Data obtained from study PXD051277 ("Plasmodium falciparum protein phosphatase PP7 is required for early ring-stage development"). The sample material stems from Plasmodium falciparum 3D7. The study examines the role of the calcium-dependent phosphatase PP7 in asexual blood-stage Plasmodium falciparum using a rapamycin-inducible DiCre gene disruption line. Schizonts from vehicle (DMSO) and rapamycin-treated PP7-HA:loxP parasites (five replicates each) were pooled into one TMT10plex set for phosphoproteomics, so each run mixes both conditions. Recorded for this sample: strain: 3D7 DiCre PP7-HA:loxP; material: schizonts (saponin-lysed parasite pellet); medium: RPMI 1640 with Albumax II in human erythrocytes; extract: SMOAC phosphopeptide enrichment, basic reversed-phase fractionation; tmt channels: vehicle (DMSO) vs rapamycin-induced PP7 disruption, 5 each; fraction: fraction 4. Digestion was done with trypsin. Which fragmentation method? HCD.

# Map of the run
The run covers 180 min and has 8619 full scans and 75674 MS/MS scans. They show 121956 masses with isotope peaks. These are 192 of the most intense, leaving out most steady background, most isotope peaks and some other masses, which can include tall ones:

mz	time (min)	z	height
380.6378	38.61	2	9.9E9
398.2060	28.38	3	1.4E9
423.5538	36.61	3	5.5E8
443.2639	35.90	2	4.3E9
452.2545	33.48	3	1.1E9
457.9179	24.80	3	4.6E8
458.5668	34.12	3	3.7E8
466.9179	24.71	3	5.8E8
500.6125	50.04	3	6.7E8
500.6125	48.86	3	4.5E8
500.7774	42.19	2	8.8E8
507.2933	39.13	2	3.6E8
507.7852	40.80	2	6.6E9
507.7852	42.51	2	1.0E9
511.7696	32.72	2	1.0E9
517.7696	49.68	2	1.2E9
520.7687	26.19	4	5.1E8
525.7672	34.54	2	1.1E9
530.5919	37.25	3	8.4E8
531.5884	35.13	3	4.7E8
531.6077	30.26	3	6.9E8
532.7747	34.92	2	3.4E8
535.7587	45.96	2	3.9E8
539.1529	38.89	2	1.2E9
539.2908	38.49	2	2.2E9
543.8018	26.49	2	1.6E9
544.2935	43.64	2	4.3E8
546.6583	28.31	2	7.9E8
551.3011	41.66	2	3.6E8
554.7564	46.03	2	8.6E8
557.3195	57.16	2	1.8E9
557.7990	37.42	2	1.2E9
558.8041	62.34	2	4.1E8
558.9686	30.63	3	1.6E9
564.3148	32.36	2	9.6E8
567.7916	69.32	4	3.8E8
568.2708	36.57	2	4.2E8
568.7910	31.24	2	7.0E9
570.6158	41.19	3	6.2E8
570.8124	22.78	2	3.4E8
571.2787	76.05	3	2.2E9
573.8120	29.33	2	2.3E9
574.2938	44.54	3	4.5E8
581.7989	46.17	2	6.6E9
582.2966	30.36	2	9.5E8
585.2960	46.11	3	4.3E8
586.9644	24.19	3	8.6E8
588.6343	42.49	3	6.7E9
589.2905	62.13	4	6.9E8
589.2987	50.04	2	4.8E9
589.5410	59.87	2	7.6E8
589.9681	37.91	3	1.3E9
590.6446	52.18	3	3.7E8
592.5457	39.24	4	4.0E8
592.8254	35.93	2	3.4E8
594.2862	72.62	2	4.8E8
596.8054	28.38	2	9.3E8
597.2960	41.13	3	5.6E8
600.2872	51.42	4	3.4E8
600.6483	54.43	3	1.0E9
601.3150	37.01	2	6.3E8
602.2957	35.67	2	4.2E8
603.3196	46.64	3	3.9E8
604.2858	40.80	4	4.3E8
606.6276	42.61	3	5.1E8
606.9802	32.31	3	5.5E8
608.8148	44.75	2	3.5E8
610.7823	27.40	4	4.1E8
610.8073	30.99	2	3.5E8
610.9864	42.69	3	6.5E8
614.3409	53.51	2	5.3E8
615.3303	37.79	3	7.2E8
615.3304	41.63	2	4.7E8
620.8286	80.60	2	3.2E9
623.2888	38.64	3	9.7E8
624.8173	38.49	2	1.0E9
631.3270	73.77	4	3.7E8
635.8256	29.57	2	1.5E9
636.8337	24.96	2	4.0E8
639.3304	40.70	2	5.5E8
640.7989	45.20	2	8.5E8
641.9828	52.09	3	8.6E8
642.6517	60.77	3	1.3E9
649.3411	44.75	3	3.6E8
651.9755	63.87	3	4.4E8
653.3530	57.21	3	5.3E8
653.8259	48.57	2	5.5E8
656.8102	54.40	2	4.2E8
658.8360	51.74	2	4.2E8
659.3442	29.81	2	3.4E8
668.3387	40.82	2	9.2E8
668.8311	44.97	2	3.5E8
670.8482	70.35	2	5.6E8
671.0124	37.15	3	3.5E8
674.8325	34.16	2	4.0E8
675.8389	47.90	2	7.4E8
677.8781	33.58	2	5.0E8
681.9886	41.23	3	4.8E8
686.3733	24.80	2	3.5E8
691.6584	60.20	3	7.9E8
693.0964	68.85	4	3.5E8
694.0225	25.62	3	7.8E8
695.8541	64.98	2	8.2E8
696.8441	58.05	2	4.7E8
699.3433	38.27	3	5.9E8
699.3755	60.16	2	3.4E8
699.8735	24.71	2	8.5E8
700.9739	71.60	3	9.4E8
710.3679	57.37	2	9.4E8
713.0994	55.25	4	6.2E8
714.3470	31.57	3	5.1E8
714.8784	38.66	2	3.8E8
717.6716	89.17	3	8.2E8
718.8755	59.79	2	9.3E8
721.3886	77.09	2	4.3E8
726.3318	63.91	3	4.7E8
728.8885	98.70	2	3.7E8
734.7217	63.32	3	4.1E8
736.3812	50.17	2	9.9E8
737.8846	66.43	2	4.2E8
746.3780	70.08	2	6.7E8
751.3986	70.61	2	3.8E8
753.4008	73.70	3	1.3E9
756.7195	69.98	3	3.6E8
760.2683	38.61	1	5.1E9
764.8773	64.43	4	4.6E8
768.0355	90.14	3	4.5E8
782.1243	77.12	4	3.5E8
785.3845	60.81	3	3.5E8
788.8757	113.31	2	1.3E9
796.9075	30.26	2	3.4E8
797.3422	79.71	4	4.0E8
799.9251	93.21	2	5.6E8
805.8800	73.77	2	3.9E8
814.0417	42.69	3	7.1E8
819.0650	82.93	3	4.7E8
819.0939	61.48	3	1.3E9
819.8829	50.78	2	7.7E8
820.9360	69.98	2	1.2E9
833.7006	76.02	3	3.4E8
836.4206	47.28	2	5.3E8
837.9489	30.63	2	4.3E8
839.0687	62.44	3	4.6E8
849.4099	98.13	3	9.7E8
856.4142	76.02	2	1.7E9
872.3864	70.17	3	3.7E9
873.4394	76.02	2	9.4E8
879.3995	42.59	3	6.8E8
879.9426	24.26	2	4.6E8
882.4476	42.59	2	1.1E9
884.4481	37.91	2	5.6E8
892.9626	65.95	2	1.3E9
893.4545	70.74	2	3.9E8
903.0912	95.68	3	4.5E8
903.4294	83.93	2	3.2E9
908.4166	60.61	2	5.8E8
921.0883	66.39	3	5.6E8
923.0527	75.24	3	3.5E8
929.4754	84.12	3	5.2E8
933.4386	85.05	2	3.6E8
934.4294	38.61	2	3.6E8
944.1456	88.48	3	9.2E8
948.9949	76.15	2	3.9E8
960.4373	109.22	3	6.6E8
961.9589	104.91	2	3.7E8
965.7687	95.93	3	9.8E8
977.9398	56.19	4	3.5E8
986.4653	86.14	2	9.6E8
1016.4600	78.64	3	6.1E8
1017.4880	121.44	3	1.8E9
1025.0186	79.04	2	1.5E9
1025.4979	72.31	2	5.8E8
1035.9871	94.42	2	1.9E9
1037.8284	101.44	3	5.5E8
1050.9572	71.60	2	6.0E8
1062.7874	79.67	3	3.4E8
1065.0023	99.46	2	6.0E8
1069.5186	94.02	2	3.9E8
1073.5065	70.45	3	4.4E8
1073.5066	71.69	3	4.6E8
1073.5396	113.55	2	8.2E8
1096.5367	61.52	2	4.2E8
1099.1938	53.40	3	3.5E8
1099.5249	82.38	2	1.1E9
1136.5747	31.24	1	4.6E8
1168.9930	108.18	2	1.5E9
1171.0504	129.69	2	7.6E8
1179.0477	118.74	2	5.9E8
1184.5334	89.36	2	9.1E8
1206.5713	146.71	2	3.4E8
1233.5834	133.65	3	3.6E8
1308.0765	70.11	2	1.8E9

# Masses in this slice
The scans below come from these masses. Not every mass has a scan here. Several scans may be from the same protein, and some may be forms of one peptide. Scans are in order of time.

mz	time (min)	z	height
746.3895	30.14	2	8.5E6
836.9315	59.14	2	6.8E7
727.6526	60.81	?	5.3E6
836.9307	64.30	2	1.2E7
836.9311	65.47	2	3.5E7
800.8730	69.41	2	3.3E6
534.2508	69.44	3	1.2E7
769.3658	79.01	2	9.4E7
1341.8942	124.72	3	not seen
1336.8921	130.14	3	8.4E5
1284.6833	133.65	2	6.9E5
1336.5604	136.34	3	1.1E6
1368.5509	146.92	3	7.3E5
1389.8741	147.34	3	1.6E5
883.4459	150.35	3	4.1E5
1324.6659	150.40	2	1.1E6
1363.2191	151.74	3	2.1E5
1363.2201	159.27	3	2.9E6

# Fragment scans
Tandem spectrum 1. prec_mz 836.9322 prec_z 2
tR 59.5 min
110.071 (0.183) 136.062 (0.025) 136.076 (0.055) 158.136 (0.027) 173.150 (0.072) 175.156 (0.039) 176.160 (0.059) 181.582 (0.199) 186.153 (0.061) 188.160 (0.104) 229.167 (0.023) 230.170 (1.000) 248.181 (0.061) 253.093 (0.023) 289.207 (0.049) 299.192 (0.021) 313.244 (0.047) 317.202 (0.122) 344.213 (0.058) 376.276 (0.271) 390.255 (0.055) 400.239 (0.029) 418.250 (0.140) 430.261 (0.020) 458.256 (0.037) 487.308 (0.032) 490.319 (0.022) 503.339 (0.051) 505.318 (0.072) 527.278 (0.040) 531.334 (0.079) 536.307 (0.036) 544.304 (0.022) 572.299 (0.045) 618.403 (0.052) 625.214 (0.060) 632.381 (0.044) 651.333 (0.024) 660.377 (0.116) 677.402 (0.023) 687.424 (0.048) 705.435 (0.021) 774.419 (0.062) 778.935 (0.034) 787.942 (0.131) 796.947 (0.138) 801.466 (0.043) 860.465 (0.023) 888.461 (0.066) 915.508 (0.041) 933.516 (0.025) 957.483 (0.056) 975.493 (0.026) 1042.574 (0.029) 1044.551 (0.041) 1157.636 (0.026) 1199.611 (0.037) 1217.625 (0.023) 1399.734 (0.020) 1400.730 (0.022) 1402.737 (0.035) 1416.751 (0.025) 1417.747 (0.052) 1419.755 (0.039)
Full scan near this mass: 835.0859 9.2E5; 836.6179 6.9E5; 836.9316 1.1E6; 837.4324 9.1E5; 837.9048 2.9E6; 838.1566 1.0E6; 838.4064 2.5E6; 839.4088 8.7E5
Peptide call: [+229.1629]-STLENNS[+79.9663]LEK[+229.1629]
Confidence in the match: 99%
From: Uncharacterized protein (PF3D7_1227700, Q8I5E1)
Peak labels: 230.170 -> cleaved tag, 289.207 -> a1, 317.202 -> b1, 376.276 -> y1, 390.255 -> a2, 400.239 -> b2-H2O, 418.250 -> b2, 458.256 -> y6-H3PO4²⁺, 487.308 -> y2-H2O, 503.339 -> a3, 505.318 -> y2, 531.334 -> b3, 618.403 -> y3, 632.381 -> a4, 660.377 -> b4, 687.424 -> y4-H3PO4, 774.419 -> b5, 787.942 -> precursor-H3PO4²⁺, 801.466 -> y5-H3PO4, 860.465 -> a6, 888.461 -> b6, 915.508 -> y6-H3PO4, 957.483 -> b7-H3PO4, 1044.551 -> y7-H3PO4, 1157.636 -> y8-H3PO4, 1199.611 -> b9-H3PO4

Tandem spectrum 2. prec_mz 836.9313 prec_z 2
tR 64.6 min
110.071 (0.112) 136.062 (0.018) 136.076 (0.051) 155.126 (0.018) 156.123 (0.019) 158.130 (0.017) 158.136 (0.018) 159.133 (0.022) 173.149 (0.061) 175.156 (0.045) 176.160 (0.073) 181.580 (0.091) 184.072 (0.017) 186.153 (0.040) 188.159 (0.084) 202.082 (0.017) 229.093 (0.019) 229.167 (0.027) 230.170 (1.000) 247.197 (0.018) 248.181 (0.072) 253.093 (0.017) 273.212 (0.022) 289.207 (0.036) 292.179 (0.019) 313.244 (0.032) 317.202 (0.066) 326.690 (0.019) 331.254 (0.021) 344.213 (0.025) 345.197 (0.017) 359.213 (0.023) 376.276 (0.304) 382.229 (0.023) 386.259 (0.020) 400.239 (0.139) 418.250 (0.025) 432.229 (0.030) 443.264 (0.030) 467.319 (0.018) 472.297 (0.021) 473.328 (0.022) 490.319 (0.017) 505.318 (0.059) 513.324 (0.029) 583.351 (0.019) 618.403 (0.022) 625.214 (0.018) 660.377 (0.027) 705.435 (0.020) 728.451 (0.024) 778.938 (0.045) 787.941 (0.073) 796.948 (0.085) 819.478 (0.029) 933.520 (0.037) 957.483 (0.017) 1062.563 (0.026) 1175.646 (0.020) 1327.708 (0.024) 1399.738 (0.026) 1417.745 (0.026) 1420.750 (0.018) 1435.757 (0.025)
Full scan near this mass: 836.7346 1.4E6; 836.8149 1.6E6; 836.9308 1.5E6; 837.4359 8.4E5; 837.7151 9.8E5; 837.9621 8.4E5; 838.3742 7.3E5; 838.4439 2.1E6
The same precursor as scan 1, but 5 min later. A modification may sit on another residue here, which would move the fragments between the two sites. The peaks in common include scan 1's b1, y1, y2 and y3.
Peptide call: [+229.1629]-ST[+79.9663]LENNSLEK[+229.1629]
Confidence in the match: 95%
From: Uncharacterized protein (PF3D7_1227700, Q8I5E1)
Peak labels: 230.170 -> cleaved tag, 289.207 -> a1, 317.202 -> b1, 376.276 -> y1, 400.239 -> b2-H3PO4, 505.318 -> y2, 513.324 -> b3-H3PO4, 618.403 -> y3, 705.435 -> y4, 787.941 -> precursor-H3PO4²⁺, 819.478 -> y5, 933.520 -> y6, 957.483 -> b7-H3PO4, 1062.563 -> y7, 1175.646 -> y8

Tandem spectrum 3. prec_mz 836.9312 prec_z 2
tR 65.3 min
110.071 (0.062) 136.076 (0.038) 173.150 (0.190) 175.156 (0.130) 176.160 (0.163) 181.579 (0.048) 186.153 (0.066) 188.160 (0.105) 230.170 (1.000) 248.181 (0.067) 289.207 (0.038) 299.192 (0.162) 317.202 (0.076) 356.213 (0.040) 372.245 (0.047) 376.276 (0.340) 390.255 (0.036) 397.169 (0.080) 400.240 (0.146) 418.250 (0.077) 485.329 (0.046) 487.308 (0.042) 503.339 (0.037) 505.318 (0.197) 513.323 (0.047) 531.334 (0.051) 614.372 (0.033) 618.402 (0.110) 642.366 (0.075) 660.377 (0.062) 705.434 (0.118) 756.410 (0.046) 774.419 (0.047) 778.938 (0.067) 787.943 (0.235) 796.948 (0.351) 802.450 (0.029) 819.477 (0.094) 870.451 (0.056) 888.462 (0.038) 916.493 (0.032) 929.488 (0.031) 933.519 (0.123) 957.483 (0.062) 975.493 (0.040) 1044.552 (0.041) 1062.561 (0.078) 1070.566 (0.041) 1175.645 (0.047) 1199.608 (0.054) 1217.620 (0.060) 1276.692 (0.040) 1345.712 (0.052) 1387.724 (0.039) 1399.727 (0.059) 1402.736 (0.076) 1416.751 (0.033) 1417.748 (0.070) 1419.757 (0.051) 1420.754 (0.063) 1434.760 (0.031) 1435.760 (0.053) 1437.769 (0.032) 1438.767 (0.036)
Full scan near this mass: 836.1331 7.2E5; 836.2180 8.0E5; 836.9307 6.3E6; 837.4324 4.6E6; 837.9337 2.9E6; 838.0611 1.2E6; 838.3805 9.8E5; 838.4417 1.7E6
Same precursor as scan 2. A modification may sit on another residue here, which would move the fragments between the two sites. Recurring here: scan 2's y1, y2, y3, y4, y5, y6, y7 and y8.
Peptide call: [+229.1629]-S[+79.9663]TLENNSLEK[+229.1629]
Confidence in the match: 98%
From: Uncharacterized protein (PF3D7_1227700, Q8I5E1)
Peak labels: 230.170 -> cleaved tag, 376.276 -> y1, 397.169 -> b1, 400.240 -> b2-H3PO4, 487.308 -> y2-H2O, 505.318 -> y2, 513.323 -> b3-H3PO4, 618.402 -> y3, 642.366 -> b4-H3PO4, 705.434 -> y4, 756.410 -> b5-H3PO4, 787.943 -> precursor-H3PO4²⁺, 802.450 -> y5-NH3, 819.477 -> y5, 870.451 -> b6-H3PO4, 916.493 -> y6-NH3, 933.519 -> y6, 957.483 -> b7-H3PO4, 1044.552 -> y7-H2O, 1062.561 -> y7, 1070.566 -> b8-H3PO4, 1175.645 -> y8, 1199.608 -> b9-H3PO4, 1276.692 -> y9

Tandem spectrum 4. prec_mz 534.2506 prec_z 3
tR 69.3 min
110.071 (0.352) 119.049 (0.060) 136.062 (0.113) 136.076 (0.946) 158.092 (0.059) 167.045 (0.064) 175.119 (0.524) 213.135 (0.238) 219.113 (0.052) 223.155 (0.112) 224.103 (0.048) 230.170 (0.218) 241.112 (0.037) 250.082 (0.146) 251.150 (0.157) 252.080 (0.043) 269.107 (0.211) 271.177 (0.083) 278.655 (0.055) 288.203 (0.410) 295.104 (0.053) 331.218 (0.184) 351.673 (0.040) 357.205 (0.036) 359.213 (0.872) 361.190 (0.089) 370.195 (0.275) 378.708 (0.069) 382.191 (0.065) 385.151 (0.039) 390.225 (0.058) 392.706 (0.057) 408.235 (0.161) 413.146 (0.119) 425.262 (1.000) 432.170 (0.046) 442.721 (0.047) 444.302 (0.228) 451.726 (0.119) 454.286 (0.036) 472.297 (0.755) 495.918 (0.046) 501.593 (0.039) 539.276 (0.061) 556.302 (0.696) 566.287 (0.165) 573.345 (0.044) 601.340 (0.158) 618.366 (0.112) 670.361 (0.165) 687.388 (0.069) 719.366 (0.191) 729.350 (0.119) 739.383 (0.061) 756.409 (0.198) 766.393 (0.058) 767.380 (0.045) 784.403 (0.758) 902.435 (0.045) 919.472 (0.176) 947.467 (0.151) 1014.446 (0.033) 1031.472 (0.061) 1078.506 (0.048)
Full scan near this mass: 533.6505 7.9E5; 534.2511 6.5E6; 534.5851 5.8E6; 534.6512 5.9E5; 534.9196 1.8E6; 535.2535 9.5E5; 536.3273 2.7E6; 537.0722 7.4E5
Peptide call: [+229.1629]-EIES[+79.9663]NYMHLR
Confidence in the match: 99%
From: Uncharacterized protein (PF3D7_1227700, Q8I5E1)
Peak labels: 110.071 -> Imm-H, 136.076 -> Imm-Y, 158.092 -> y1-NH3, 175.119 -> y1, 213.135 -> y3²⁺, 223.155 -> internal HL-CO, 230.170 -> cleaved tag, 241.112 -> internal MH-CO, 251.150 -> internal HL, 269.107 -> internal MH, 271.177 -> y2-NH3, 278.655 -> y4²⁺, 288.203 -> y2, 331.218 -> a1, 351.673 -> y5-NH3²⁺, 359.213 -> b1, 382.191 -> internal MHL, 408.235 -> y3-NH3, 425.262 -> y3, 432.170 -> internal YMH, 444.302 -> a2, 454.286 -> b2-H2O, 472.297 -> b2, 501.593 -> precursor-H3PO4³⁺, 539.276 -> y4-NH3, 556.302 -> y4, 573.345 -> a3, 601.340 -> b3, 670.361 -> b4-H3PO4, 719.366 -> y5, 784.403 -> b5-H3PO4, 902.435 -> y7-H3PO4, 947.467 -> b6-H3PO4, 1031.472 -> y8-H3PO4, 1078.506 -> b7-H3PO4

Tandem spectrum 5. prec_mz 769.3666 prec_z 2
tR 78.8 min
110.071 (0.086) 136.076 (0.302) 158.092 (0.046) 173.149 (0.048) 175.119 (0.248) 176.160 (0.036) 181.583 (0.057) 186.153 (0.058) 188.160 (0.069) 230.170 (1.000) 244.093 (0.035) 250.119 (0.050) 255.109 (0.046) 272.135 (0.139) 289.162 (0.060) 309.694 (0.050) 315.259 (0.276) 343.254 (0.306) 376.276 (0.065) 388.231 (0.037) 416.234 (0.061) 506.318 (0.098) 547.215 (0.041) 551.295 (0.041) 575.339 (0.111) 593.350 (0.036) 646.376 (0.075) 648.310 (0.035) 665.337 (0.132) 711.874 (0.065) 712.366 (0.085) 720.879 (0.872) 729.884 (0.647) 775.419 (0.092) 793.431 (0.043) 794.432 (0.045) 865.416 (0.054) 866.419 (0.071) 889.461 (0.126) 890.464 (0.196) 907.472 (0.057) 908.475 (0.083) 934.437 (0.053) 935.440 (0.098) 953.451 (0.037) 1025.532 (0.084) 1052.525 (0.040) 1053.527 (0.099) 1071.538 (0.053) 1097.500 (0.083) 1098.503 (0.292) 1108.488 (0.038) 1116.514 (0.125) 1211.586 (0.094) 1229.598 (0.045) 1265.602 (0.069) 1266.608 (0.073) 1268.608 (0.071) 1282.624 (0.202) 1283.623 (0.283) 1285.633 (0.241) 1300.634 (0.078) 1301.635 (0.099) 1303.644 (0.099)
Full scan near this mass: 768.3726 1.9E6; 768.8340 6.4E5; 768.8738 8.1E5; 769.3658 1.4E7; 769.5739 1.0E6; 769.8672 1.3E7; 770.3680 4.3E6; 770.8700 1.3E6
Peptide call: [+229.1629]-IYS[+79.9663]AENYVNR
Confidence in the match: 99%
From: Uncharacterized protein (PF3D7_1227700, Q8I5E1)
Peak labels: 136.076 -> Imm-Y, 158.092 -> y1-NH3, 175.119 -> y1, 230.170 -> cleaved tag, 272.135 -> y2-NH3, 289.162 -> y2, 315.259 -> a1, 343.254 -> b1, 388.231 -> y3, 506.318 -> b2, 551.295 -> y4, 575.339 -> b3-H3PO4, 646.376 -> b4-H3PO4, 648.310 -> y5-NH3, 665.337 -> y5, 775.419 -> b5-H3PO4, 865.416 -> y7, 889.461 -> b6-H3PO4, 934.437 -> y8-H3PO4, 1052.525 -> b7-H3PO4, 1097.500 -> y9-H3PO4

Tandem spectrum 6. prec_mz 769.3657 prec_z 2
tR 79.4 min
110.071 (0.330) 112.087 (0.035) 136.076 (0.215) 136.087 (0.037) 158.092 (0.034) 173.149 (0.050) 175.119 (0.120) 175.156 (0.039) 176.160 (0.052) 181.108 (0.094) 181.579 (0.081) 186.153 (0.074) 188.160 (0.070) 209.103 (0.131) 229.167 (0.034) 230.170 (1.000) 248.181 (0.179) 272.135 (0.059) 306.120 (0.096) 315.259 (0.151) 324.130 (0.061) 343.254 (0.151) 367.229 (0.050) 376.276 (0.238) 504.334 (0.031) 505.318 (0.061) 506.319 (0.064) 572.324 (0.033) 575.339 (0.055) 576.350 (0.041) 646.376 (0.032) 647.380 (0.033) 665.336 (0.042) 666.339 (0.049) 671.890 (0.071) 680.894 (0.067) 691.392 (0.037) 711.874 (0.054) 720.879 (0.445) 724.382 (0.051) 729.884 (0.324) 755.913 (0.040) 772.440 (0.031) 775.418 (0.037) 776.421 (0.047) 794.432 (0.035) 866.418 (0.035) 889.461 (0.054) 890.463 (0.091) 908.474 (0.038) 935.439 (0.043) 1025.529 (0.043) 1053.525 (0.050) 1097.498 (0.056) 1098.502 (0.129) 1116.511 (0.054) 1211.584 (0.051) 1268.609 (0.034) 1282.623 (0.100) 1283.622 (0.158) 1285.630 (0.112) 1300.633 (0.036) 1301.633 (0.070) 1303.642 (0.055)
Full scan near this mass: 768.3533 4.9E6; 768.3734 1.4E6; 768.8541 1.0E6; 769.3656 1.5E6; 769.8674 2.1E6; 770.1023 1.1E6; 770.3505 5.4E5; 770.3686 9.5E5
The same precursor as scan 5. Recurring here: that scan's b1, b2, y1 and y5.
Peptide call: [+229.1629]-IYS[+79.9663]AENYVNR
Confidence in the match: 99%
From: Uncharacterized protein (PF3D7_1227700, Q8I5E1)
Peak labels: 112.087 -> Imm-R-NH3, 136.076 -> Imm-Y, 158.092 -> y1-NH3, 175.119 -> y1, 230.170 -> cleaved tag, 272.135 -> y2-NH3, 315.259 -> a1, 343.254 -> b1, 506.319 -> b2, 575.339 -> b3-H3PO4, 646.376 -> b4-H3PO4, 665.336 -> y5, 775.418 -> b5-H3PO4, 889.461 -> b6-H3PO4, 1097.498 -> y9-H3PO4

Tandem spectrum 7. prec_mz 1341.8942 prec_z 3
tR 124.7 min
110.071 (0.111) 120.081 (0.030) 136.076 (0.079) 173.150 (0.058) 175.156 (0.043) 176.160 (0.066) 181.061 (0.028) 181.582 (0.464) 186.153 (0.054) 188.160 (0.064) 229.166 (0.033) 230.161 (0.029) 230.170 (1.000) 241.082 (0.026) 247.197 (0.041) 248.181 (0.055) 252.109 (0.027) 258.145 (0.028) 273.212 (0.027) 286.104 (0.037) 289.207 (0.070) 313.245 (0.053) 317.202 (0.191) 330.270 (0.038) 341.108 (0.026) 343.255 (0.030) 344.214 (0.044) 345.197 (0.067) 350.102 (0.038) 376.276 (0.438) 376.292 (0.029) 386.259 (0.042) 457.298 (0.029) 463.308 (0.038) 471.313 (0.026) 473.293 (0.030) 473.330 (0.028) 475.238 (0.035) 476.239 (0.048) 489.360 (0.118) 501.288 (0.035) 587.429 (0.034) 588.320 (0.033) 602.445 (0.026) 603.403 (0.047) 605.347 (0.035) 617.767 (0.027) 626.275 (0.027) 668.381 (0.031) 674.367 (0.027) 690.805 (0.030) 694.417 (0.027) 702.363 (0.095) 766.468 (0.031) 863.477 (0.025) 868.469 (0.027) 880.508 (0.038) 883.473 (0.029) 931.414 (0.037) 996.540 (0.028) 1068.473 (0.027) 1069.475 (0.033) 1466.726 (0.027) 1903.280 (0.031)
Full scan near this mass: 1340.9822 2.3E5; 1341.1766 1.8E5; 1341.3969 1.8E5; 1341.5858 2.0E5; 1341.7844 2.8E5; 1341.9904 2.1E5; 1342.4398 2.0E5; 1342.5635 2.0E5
Peptide call: [+229.1629]-SPSSNC[+57.0215]S[+79.9663]HNSQEYS[+79.9663]M[+15.9949]DLIDDLNEDNYNLK[+229.1629]
Confidence in the match: 30%
Runners-up: [+229.1629]-SPSSNC[+57.0215]S[+79.9663]HNS[+79.9663]QEYSM[+15.9949]DLIDDLNEDNYNLK[+229.1629], probability 20%; [+229.1629]-SPSSNC[+57.0215]S[+79.9663]HNSQEY[+79.9663]SM[+15.9949]DLIDDLNEDNYNLK[+229.1629], probability 15%; [+229.1629]-SPSSNC[+57.0215]SHNS[+79.9663]QEYS[+79.9663]M[+15.9949]DLIDDLNEDNYNLK[+229.1629], probability 10%; another sequence or form, probability 25%
The doubt is over which residue is modified.
From: Uncharacterized protein (PF3D7_1227700, Q8I5E1), if the peptide is right
Peak labels under the best match: 110.071 -> Imm-H, 136.076 -> Imm-Y, 230.170 -> cleaved tag, 289.207 -> a1, 317.202 -> b1, 376.276 -> y1, 386.259 -> a2, 473.293 -> a3, 489.360 -> y2, 501.288 -> b3, 588.320 -> b4, 603.403 -> y3, 674.367 -> a5, 702.363 -> b5, 766.468 -> y4, 863.477 -> y5-NH3, 880.508 -> y5, 931.414 -> b7-H3PO4, 1068.473 -> b8-H3PO4, 1069.475 -> b8-H3PO4+i, 1466.726 -> y10

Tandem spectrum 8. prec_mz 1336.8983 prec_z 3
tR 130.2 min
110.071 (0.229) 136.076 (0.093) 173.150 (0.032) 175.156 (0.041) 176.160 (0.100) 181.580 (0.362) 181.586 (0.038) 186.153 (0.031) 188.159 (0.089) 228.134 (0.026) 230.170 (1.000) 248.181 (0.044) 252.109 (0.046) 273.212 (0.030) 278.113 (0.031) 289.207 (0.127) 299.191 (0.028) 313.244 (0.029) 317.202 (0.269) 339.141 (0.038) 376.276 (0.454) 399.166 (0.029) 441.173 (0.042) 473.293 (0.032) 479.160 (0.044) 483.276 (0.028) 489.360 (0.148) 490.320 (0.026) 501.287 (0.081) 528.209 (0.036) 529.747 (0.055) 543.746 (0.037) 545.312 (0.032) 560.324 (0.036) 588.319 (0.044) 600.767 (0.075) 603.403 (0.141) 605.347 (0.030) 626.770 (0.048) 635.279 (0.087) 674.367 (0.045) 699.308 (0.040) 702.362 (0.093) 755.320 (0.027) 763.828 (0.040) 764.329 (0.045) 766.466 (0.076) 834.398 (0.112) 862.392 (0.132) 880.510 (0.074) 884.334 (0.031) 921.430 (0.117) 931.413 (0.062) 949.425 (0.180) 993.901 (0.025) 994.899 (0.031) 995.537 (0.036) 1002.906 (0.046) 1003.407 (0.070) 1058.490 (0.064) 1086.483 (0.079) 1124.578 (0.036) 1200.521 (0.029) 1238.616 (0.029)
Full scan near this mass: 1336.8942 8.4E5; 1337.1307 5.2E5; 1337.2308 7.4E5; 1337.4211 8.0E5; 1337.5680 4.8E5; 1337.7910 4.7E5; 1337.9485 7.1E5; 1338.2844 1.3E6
Peptide call: [+229.1629]-SPSSNC[+57.0215]SHNS[+79.9663]QEYS[+79.9663]MDLIDDLNEDNYNLK[+229.1629] picked at isotope +1
Confidence in the match: 65%
Runners-up: [+229.1629]-SPSSNC[+57.0215]SHNS[+79.9663]QEY[+79.9663]SMDLIDDLNEDNYNLK[+229.1629] picked at isotope +1, probability 35%
The doubt is over which residue is modified.
From: Uncharacterized protein (PF3D7_1227700, Q8I5E1)
Peak labels under the best match: 110.071 -> Imm-H, 136.076 -> Imm-Y, 228.134 -> internal LN, 230.170 -> cleaved tag, 252.109 -> internal HN, 278.113 -> internal NY, 289.207 -> a1, 317.202 -> b1, 339.141 -> internal SHN, 376.276 -> y1, 473.293 -> a3, 483.276 -> b3-H2O, 489.360 -> y2, 501.287 -> b3, 543.746 -> b8²⁺, 560.324 -> a4, 588.319 -> b4, 600.767 -> b9²⁺, 603.403 -> y3, 635.279 -> b10-H3PO4²⁺, 674.367 -> a5, 699.308 -> b11-H3PO4²⁺, 702.362 -> b5, 763.828 -> b12-H3PO4²⁺, 764.329 -> b12-H3PO4²⁺+i, 766.466 -> y4, 834.398 -> a6, 862.392 -> b6, 880.510 -> y5, 921.430 -> a7, 931.413 -> b7-H2O, 949.425 -> b7, 995.537 -> y6, 1058.490 -> a8, 1086.483 -> b8, 1124.578 -> y7, 1200.521 -> b9, 1238.616 -> y8

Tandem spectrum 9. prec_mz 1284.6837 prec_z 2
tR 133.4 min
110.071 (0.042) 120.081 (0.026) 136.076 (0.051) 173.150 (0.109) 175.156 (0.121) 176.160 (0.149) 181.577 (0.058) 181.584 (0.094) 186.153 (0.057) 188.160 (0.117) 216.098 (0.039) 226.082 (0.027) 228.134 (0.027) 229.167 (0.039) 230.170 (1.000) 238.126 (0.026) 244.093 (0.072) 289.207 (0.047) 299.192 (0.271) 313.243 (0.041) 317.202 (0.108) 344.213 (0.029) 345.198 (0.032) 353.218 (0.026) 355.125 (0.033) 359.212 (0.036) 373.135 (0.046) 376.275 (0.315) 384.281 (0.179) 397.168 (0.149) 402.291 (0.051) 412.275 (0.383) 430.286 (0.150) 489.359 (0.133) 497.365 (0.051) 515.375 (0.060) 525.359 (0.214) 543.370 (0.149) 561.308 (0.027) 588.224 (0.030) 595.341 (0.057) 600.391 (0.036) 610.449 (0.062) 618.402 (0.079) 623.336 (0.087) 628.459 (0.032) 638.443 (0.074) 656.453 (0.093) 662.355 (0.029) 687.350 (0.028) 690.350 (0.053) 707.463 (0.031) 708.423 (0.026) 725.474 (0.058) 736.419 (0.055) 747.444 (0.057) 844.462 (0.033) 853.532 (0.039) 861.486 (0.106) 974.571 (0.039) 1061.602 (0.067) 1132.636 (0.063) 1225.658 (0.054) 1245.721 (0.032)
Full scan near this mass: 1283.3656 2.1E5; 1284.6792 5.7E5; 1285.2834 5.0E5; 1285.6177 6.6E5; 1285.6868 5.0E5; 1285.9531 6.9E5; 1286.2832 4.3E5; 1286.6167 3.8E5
Peptide call: [+229.1629]-S[+79.9663]ILISQNEEIASLNEELK[+229.1629]
Confidence in the match: 99%
From: Uncharacterized protein (PF3D7_1227700, Q8I5E1)
Peak labels: 230.170 -> cleaved tag, 355.125 -> internal NEE-H2O, 373.135 -> internal NEE, 376.275 -> y1, 397.168 -> b1, 412.275 -> b2-H3PO4, 489.359 -> y2, 525.359 -> b3-H3PO4, 595.341 -> a3, 600.391 -> y3-H2O, 618.402 -> y3, 623.336 -> b3, 638.443 -> b4-H3PO4, 708.423 -> a4, 725.474 -> b5-H3PO4, 736.419 -> b4, 747.444 -> y4, 844.462 -> y5-NH3, 853.532 -> b6-H3PO4, 861.486 -> y5, 974.571 -> y6, 1061.602 -> y7, 1132.636 -> y8, 1225.658 -> b9-H3PO4, 1245.721 -> y9

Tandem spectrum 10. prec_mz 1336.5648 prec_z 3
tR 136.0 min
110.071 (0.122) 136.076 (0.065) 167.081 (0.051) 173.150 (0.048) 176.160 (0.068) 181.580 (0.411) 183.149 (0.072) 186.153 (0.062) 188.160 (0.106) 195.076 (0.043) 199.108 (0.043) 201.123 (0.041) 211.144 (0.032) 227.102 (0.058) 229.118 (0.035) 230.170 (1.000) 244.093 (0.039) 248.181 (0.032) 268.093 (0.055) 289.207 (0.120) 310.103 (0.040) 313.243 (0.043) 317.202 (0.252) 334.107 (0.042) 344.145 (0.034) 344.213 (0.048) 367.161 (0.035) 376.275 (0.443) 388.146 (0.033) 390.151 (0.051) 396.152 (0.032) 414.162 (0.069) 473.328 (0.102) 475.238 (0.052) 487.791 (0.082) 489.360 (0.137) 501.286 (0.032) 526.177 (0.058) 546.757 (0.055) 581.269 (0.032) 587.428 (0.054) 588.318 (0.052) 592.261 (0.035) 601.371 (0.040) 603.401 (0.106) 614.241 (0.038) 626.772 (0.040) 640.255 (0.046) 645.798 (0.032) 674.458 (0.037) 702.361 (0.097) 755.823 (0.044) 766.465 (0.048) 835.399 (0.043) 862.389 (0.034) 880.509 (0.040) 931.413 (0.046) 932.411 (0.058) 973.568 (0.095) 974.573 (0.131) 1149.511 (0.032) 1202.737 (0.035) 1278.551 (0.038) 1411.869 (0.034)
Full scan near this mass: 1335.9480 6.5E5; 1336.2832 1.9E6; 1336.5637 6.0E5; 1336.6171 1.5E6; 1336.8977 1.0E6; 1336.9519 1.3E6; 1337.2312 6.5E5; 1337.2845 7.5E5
Peptide call: [+229.1629]-SPSSNC[+57.0215]S[+79.9663]HNSQEYS[+79.9663]MDLIDDLNEDNYNLK[+229.1629]
Confidence in the match: 25%
Runners-up: [+229.1629]-SPSSNC[+57.0215]S[+79.9663]HNS[+79.9663]QEYSMDLIDDLNEDNYNLK[+229.1629], probability 20%; [+229.1629]-SPSSNC[+57.0215]S[+79.9663]HNSQEY[+79.9663]SMDLIDDLNEDNYNLK[+229.1629], probability 20%; [+229.1629]-SPSSNC[+57.0215]SHNSQEY[+79.9663]S[+79.9663]MDLIDDLNEDNYNLK[+229.1629], probability 10%; another sequence or form, probability 25%
The doubt is over which residue is modified.
From: Uncharacterized protein (PF3D7_1227700, Q8I5E1), if the peptide is right
Peak labels under the best match: 110.071 -> Imm-H, 136.076 -> Imm-Y, 230.170 -> cleaved tag, 289.207 -> a1, 317.202 -> b1, 344.145 -> internal IDD, 376.275 -> y1, 489.360 -> y2, 501.286 -> b3, 588.318 -> b4, 603.401 -> y3, 702.361 -> b5, 766.465 -> y4, 862.389 -> b6, 880.509 -> y5, 931.413 -> b7-H3PO4

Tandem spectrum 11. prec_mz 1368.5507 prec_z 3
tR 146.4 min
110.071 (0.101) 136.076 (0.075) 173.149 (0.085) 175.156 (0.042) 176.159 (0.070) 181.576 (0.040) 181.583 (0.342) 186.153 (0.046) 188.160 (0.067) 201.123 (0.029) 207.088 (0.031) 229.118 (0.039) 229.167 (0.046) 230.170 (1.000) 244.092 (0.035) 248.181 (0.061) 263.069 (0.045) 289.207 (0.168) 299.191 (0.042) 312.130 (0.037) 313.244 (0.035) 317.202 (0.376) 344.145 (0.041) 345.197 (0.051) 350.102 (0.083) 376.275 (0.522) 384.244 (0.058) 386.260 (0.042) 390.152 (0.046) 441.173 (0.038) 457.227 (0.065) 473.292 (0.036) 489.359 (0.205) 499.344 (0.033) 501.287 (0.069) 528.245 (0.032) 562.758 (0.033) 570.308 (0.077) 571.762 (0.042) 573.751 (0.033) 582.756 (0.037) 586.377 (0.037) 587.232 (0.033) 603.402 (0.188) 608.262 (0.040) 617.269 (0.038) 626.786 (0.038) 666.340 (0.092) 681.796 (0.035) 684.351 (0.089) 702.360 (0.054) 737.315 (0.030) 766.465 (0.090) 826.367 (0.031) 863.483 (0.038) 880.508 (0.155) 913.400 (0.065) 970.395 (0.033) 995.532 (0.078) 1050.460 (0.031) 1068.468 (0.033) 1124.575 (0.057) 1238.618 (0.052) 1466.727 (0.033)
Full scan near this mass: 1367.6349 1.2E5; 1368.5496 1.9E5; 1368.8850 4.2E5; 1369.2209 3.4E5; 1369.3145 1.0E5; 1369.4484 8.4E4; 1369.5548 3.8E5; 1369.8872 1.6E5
Peptide call: [+229.1629]-SPSSNC[+57.0215]S[+79.9663]HNS[+79.9663]QEYS[+79.9663]M[+15.9949]DLIDDLNEDNYNLK[+229.1629]
Confidence in the match: 25%
Runners-up: [+229.1629]-SPSSNC[+57.0215]S[+79.9663]HNSQEY[+79.9663]S[+79.9663]M[+15.9949]DLIDDLNEDNYNLK[+229.1629], probability 20%; [+229.1629]-SPSSNC[+57.0215]S[+79.9663]HNS[+79.9663]QEY[+79.9663]SM[+15.9949]DLIDDLNEDNYNLK[+229.1629], probability 20%; [+229.1629]-SPSSNC[+57.0215]SHNS[+79.9663]QEY[+79.9663]S[+79.9663]M[+15.9949]DLIDDLNEDNYNLK[+229.1629], probability 10%; another sequence or form, probability 25%
The doubt is over which residue is modified.
From: Uncharacterized protein (PF3D7_1227700, Q8I5E1), if the peptide is right
Peak labels under the best match: 110.071 -> Imm-H, 136.076 -> Imm-Y, 201.123 -> internal DL-CO, 229.118 -> internal DL, 230.170 -> cleaved tag, 244.092 -> internal NE, 263.069 -> internal M[+15.9949]D, 289.207 -> a1, 317.202 -> b1, 344.145 -> internal IDD, 376.275 -> y1, 386.260 -> a2, 457.227 -> internal DLID, 473.292 -> a3, 489.359 -> y2, 501.287 -> b3, 570.308 -> b4-H2O, 586.377 -> y3-NH3, 603.402 -> y3, 684.351 -> b5-H2O, 702.360 -> b5, 766.465 -> y4, 863.483 -> y5-NH3, 880.508 -> y5, 995.532 -> y6, 1068.468 -> b8-H3PO4, 1124.575 -> y7, 1238.618 -> y8, 1466.727 -> y10

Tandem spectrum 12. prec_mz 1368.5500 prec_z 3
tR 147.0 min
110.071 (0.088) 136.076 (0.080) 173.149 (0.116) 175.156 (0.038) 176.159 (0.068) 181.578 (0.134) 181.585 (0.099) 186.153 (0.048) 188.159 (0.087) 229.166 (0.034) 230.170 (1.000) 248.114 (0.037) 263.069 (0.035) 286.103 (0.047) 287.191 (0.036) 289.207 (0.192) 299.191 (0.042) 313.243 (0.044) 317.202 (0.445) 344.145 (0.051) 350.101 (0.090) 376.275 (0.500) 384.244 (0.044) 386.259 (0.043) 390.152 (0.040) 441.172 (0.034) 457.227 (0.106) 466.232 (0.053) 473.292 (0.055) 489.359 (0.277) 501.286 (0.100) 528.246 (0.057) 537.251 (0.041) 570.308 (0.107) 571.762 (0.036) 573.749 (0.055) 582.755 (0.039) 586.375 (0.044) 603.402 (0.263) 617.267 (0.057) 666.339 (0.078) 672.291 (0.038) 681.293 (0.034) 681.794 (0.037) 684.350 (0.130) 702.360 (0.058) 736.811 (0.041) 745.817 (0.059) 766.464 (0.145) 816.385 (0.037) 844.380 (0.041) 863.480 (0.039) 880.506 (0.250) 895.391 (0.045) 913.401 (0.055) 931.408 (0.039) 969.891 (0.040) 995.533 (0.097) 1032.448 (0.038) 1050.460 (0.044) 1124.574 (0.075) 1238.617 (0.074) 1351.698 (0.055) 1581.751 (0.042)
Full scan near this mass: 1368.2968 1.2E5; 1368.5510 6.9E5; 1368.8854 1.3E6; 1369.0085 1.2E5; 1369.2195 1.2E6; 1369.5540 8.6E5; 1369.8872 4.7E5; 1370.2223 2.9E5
Peptide call: [+229.1629]-SPSSNC[+57.0215]S[+79.9663]HNS[+79.9663]QEYS[+79.9663]M[+15.9949]DLIDDLNEDNYNLK[+229.1629]
Confidence in the match: 25%
Runners-up: [+229.1629]-SPSSNC[+57.0215]S[+79.9663]HNSQEY[+79.9663]S[+79.9663]M[+15.9949]DLIDDLNEDNYNLK[+229.1629], probability 20%; [+229.1629]-SPSSNC[+57.0215]S[+79.9663]HNS[+79.9663]QEY[+79.9663]SM[+15.9949]DLIDDLNEDNYNLK[+229.1629], probability 15%; [+229.1629]-SPSS[+79.9663]NC[+57.0215]SHNS[+79.9663]QEYS[+79.9663]M[+15.9949]DLIDDLNEDNYNLK[+229.1629], probability 10%; another sequence or form, probability 30%
The doubt is over which residue is modified.
From: Uncharacterized protein (PF3D7_1227700, Q8I5E1), if the peptide is right
Peak labels under the best match: 110.071 -> Imm-H, 136.076 -> Imm-Y, 230.170 -> cleaved tag, 263.069 -> internal M[+15.9949]D, 289.207 -> a1, 317.202 -> b1, 344.145 -> internal IDD, 376.275 -> y1, 386.259 -> a2, 457.227 -> internal DLID, 473.292 -> a3, 489.359 -> y2, 501.286 -> b3, 570.308 -> b4-H2O, 586.375 -> y3-NH3, 603.402 -> y3, 684.350 -> b5-H2O, 702.360 -> b5, 766.464 -> y4, 844.380 -> b6-H2O, 863.480 -> y5-NH3, 880.506 -> y5, 931.408 -> b7-H3PO4, 995.533 -> y6, 1124.574 -> y7, 1238.617 -> y8, 1351.698 -> y9, 1581.751 -> y11

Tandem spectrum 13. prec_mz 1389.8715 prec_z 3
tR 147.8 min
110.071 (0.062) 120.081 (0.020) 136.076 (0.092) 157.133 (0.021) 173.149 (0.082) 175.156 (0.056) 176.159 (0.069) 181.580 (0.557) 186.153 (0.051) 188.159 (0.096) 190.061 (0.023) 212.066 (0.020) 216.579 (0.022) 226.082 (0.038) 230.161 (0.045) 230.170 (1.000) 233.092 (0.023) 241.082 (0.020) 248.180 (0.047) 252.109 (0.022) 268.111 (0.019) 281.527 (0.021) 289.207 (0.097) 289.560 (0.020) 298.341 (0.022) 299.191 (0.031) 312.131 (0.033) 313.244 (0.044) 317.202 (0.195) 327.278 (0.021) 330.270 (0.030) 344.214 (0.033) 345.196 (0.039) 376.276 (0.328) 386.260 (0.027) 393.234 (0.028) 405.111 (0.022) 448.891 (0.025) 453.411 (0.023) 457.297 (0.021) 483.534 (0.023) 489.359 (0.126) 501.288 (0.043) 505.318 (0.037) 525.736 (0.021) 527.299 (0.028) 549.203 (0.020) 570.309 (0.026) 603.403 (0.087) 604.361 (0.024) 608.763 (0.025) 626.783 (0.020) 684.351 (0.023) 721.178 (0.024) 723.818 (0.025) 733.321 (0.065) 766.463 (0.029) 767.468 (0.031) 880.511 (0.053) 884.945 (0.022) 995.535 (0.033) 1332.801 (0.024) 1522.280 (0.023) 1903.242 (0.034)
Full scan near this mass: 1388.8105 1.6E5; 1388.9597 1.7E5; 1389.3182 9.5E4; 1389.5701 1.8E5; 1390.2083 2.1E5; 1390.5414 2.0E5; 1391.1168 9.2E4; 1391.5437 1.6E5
Peptide call: [+229.1629]-SPSS[+79.9663]NC[+57.0215]S[+79.9663]HNS[+79.9663]QEYS[+79.9663]MDLIDDLNEDNYNLK[+229.1629]
Confidence in the match: 25%
Runners-up: [+229.1629]-SPSS[+79.9663]NC[+57.0215]S[+79.9663]HNSQEY[+79.9663]S[+79.9663]MDLIDDLNEDNYNLK[+229.1629], probability 20%; [+229.1629]-SPSS[+79.9663]NC[+57.0215]S[+79.9663]HNS[+79.9663]QEY[+79.9663]SMDLIDDLNEDNYNLK[+229.1629], probability 20%; [+229.1629]-SPSS[+79.9663]NC[+57.0215]SHNS[+79.9663]QEY[+79.9663]S[+79.9663]MDLIDDLNEDNYNLK[+229.1629], probability 10%; another sequence or form, probability 25%
The doubt is over which residue is modified.
From: Uncharacterized protein (PF3D7_1227700, Q8I5E1), if the peptide is right
Peak labels under the best match: 110.071 -> Imm-H, 136.076 -> Imm-Y, 230.170 -> cleaved tag, 289.207 -> a1, 317.202 -> b1, 376.276 -> y1, 386.260 -> a2, 489.359 -> y2, 501.288 -> b3, 570.309 -> b4-H3PO4, 603.403 -> y3, 684.351 -> b5-H3PO4, 766.463 -> y4, 880.511 -> y5, 995.535 -> y6

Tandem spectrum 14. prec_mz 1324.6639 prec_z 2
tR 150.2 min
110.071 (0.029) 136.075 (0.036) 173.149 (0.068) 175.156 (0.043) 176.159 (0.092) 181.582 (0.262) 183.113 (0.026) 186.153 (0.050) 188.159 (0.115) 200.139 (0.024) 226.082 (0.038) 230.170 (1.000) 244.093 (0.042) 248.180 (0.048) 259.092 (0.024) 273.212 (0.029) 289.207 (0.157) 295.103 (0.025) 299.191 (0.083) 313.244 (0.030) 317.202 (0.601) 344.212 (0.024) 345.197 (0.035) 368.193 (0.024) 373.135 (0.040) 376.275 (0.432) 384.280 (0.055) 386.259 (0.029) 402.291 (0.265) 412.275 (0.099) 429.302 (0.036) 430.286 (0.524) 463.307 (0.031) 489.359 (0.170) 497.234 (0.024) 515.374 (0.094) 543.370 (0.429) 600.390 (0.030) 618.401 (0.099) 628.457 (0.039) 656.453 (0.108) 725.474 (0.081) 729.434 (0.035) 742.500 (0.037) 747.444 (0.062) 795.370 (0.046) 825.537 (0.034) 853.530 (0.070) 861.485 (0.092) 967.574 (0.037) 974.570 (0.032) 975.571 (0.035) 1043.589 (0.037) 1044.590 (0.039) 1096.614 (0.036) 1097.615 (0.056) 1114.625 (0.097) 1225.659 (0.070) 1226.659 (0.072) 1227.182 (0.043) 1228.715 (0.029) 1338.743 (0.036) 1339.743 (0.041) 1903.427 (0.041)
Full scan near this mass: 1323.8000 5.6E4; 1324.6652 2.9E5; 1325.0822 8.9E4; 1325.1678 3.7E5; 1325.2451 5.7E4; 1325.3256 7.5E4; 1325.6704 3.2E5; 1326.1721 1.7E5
Against scan 9, this peptide measures about 79.96 Da heavier. Recurring here: scan 9's y1, y2, y3, y4, y5 and y6.
Peptide call: [+229.1629]-SILIS[+79.9663]QNEEIAS[+79.9663]LNEELK[+229.1629]
Confidence in the match: 99%
From: Uncharacterized protein (PF3D7_1227700, Q8I5E1)
Peak labels: 226.082 -> internal NE-H2O, 230.170 -> cleaved tag, 244.093 -> internal NE, 259.092 -> internal EE, 289.207 -> a1, 317.202 -> b1, 373.135 -> internal NEE, 376.275 -> y1, 402.291 -> a2, 412.275 -> b2-H2O, 430.286 -> b2, 489.359 -> y2, 515.374 -> a3, 543.370 -> b3, 600.390 -> y3-H2O, 618.401 -> y3, 628.457 -> a4, 656.453 -> b4, 725.474 -> b5-H3PO4, 729.434 -> y4-H2O, 747.444 -> y4, 853.530 -> b6-H3PO4, 861.485 -> y5, 967.574 -> b7-H3PO4, 974.570 -> y6, 975.571 -> y6+i, 1043.589 -> y7-H3PO4, 1044.590 -> y7-H3PO4+i, 1096.614 -> b8-H3PO4, 1114.625 -> y8-H3PO4, 1225.659 -> b9-H3PO4, 1226.659 -> b9-H3PO4+i, 1338.743 -> b10-H3PO4, 1339.743 -> b10-H3PO4+i

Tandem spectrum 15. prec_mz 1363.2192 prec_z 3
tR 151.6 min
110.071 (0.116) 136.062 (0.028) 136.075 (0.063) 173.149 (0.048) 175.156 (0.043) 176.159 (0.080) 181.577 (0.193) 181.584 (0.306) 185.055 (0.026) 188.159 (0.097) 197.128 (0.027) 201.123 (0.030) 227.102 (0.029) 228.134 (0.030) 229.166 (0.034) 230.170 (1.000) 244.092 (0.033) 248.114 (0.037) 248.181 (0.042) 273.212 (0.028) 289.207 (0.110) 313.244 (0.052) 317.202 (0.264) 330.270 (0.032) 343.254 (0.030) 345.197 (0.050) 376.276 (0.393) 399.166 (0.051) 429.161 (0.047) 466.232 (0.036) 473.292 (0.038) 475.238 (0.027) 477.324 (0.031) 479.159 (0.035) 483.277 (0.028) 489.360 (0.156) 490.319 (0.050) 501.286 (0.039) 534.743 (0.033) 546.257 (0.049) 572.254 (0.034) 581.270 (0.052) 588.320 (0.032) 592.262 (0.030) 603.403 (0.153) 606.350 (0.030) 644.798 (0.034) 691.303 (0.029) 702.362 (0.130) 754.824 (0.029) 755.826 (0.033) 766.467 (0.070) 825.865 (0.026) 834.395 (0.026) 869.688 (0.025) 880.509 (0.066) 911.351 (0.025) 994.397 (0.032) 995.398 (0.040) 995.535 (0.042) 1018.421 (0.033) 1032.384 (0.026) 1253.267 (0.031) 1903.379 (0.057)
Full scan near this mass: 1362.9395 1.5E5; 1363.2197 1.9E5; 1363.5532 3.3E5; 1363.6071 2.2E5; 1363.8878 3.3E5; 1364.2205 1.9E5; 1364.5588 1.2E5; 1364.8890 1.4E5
Peptide call: [+229.1629]-SPSSNC[+57.0215]S[+79.9663]HNSQEY[+79.9663]S[+79.9663]MDLIDDLNEDNYNLK[+229.1629]
Confidence in the match: 30%
Runners-up: [+229.1629]-SPSSNC[+57.0215]S[+79.9663]HNS[+79.9663]QEYS[+79.9663]MDLIDDLNEDNYNLK[+229.1629], probability 30%; [+229.1629]-SPSSNC[+57.0215]S[+79.9663]HNS[+79.9663]QEY[+79.9663]SMDLIDDLNEDNYNLK[+229.1629], probability 20%; another sequence or form, probability 20%
The doubt is over which residue is modified.
From: Uncharacterized protein (PF3D7_1227700, Q8I5E1)
Peak labels under the best match: 110.071 -> Imm-H, 136.075 -> Imm-Y, 230.170 -> cleaved tag, 289.207 -> a1, 317.202 -> b1, 376.276 -> y1, 473.292 -> a3, 483.277 -> b3-H2O, 489.360 -> y2, 501.286 -> b3, 534.743 -> b8-H3PO4²⁺, 588.320 -> b4, 603.403 -> y3, 702.362 -> b5, 766.467 -> y4, 880.509 -> y5, 995.535 -> y6

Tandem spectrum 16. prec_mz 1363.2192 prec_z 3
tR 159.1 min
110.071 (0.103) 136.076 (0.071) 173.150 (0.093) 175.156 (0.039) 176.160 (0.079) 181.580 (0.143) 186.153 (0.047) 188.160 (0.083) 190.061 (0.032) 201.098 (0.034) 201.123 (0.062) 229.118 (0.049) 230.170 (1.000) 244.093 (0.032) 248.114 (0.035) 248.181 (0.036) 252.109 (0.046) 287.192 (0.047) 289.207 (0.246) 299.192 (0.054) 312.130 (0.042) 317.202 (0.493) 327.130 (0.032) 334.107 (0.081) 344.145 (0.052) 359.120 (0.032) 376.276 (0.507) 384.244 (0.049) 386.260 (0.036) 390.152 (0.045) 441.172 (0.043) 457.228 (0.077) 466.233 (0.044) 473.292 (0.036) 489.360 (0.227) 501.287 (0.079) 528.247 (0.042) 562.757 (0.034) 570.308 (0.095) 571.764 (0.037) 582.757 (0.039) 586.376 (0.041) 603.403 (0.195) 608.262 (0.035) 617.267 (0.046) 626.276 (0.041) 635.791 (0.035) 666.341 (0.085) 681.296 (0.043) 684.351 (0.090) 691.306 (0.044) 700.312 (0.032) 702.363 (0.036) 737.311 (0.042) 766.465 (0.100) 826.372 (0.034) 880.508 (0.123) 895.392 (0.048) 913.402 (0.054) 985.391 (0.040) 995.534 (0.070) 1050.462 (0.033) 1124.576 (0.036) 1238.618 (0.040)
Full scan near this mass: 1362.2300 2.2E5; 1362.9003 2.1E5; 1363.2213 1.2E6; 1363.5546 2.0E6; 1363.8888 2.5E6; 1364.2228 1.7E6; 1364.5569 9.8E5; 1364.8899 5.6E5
Peptide call: [+229.1629]-SPSSNC[+57.0215]S[+79.9663]HNS[+79.9663]QEYS[+79.9663]MDLIDDLNEDNYNLK[+229.1629]
Confidence in the match: 20%
Runners-up: [+229.1629]-SPSSNC[+57.0215]S[+79.9663]HNSQEY[+79.9663]S[+79.9663]MDLIDDLNEDNYNLK[+229.1629], probability 20%; [+229.1629]-SPSSNC[+57.0215]S[+79.9663]HNS[+79.9663]QEY[+79.9663]SMDLIDDLNEDNYNLK[+229.1629], probability 15%; [+229.1629]-SPSSNC[+57.0215]SHNS[+79.9663]QEY[+79.9663]S[+79.9663]MDLIDDLNEDNYNLK[+229.1629], probability 5%; another sequence or form, probability 40%
The doubt is over which residue is modified.
From: Uncharacterized protein (PF3D7_1227700, Q8I5E1), if the peptide is right
Peak labels under the best match: 110.071 -> Imm-H, 136.076 -> Imm-Y, 201.123 -> internal DL-CO, 229.118 -> internal DL, 230.170 -> cleaved tag, 244.093 -> internal NE, 252.109 -> internal HN, 289.207 -> a1, 317.202 -> b1, 344.145 -> internal IDD, 359.120 -> internal NED, 376.276 -> y1, 386.260 -> a2, 457.228 -> internal DLID, 473.292 -> a3, 489.360 -> y2, 501.287 -> b3, 570.308 -> b4-H2O, 586.376 -> y3-NH3, 603.403 -> y3, 684.351 -> b5-H2O, 702.363 -> b5, 766.465 -> y4, 880.508 -> y5, 995.534 -> y6, 1124.576 -> y7, 1238.618 -> y8

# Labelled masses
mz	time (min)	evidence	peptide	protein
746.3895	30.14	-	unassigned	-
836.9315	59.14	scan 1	[+229.1629]-STLENNS[+79.9663]LEK[+229.1629]	Uncharacterized protein (Q8I5E1)
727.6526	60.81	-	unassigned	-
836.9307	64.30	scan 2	[+229.1629]-ST[+79.9663]LENNSLEK[+229.1629]	Uncharacterized protein (Q8I5E1)
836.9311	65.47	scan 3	[+229.1629]-S[+79.9663]TLENNSLEK[+229.1629]	Uncharacterized protein (Q8I5E1)
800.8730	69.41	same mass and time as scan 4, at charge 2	[+229.1629]-EIES[+79.9663]NYMHLR	Uncharacterized protein (Q8I5E1)
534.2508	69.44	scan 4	[+229.1629]-EIES[+79.9663]NYMHLR	Uncharacterized protein (Q8I5E1)
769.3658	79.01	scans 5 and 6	[+229.1629]-IYS[+79.9663]AENYVNR	Uncharacterized protein (Q8I5E1)
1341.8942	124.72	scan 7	[+229.1629]-SPSSNC[+57.0215]S[+79.9663]HNSQEYS[+79.9663]M[+15.9949]DLIDDLNEDNYNLK[+229.1629] (only a guess)	Uncharacterized protein (Q8I5E1), if the peptide is right
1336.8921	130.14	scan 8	[+229.1629]-SPSSNC[+57.0215]SHNS[+79.9663]QEYS[+79.9663]MDLIDDLNEDNYNLK[+229.1629] picked at isotope +1 (site uncertain)	Uncharacterized protein (Q8I5E1)
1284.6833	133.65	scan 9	[+229.1629]-S[+79.9663]ILISQNEEIASLNEELK[+229.1629]	Uncharacterized protein (Q8I5E1)
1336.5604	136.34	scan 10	[+229.1629]-SPSSNC[+57.0215]S[+79.9663]HNSQEYS[+79.9663]MDLIDDLNEDNYNLK[+229.1629] (only a guess)	Uncharacterized protein (Q8I5E1), if the peptide is right
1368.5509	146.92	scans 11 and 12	[+229.1629]-SPSSNC[+57.0215]S[+79.9663]HNS[+79.9663]QEYS[+79.9663]M[+15.9949]DLIDDLNEDNYNLK[+229.1629] (only a guess)	Uncharacterized protein (Q8I5E1), if the peptide is right
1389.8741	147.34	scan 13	[+229.1629]-SPSS[+79.9663]NC[+57.0215]S[+79.9663]HNS[+79.9663]QEYS[+79.9663]MDLIDDLNEDNYNLK[+229.1629] (only a guess)	Uncharacterized protein (Q8I5E1), if the peptide is right
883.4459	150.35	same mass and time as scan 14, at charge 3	[+229.1629]-SILIS[+79.9663]QNEEIAS[+79.9663]LNEELK[+229.1629]	Uncharacterized protein (Q8I5E1)
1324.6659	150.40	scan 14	[+229.1629]-SILIS[+79.9663]QNEEIAS[+79.9663]LNEELK[+229.1629]	Uncharacterized protein (Q8I5E1)
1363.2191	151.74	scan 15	[+229.1629]-SPSSNC[+57.0215]S[+79.9663]HNSQEY[+79.9663]S[+79.9663]MDLIDDLNEDNYNLK[+229.1629] (site uncertain)	Uncharacterized protein (Q8I5E1)
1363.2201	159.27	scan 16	[+229.1629]-SPSSNC[+57.0215]S[+79.9663]HNS[+79.9663]QEYS[+79.9663]MDLIDDLNEDNYNLK[+229.1629] (only a guess)	Uncharacterized protein (Q8I5E1), if the peptide is right

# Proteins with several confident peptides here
- Scans 1, 2, 3, 4, 5, 6, 8, 9, 14 and 15: 5 peptides of Uncharacterized protein (PF3D7_1227700, Q8I5E1). These scans cover residues 227-244, 270-279, 296-305, 586-595 and 623-651 of its 771 residues. Scans 7, 10, 11, 12, 13 and 16 may belong here too.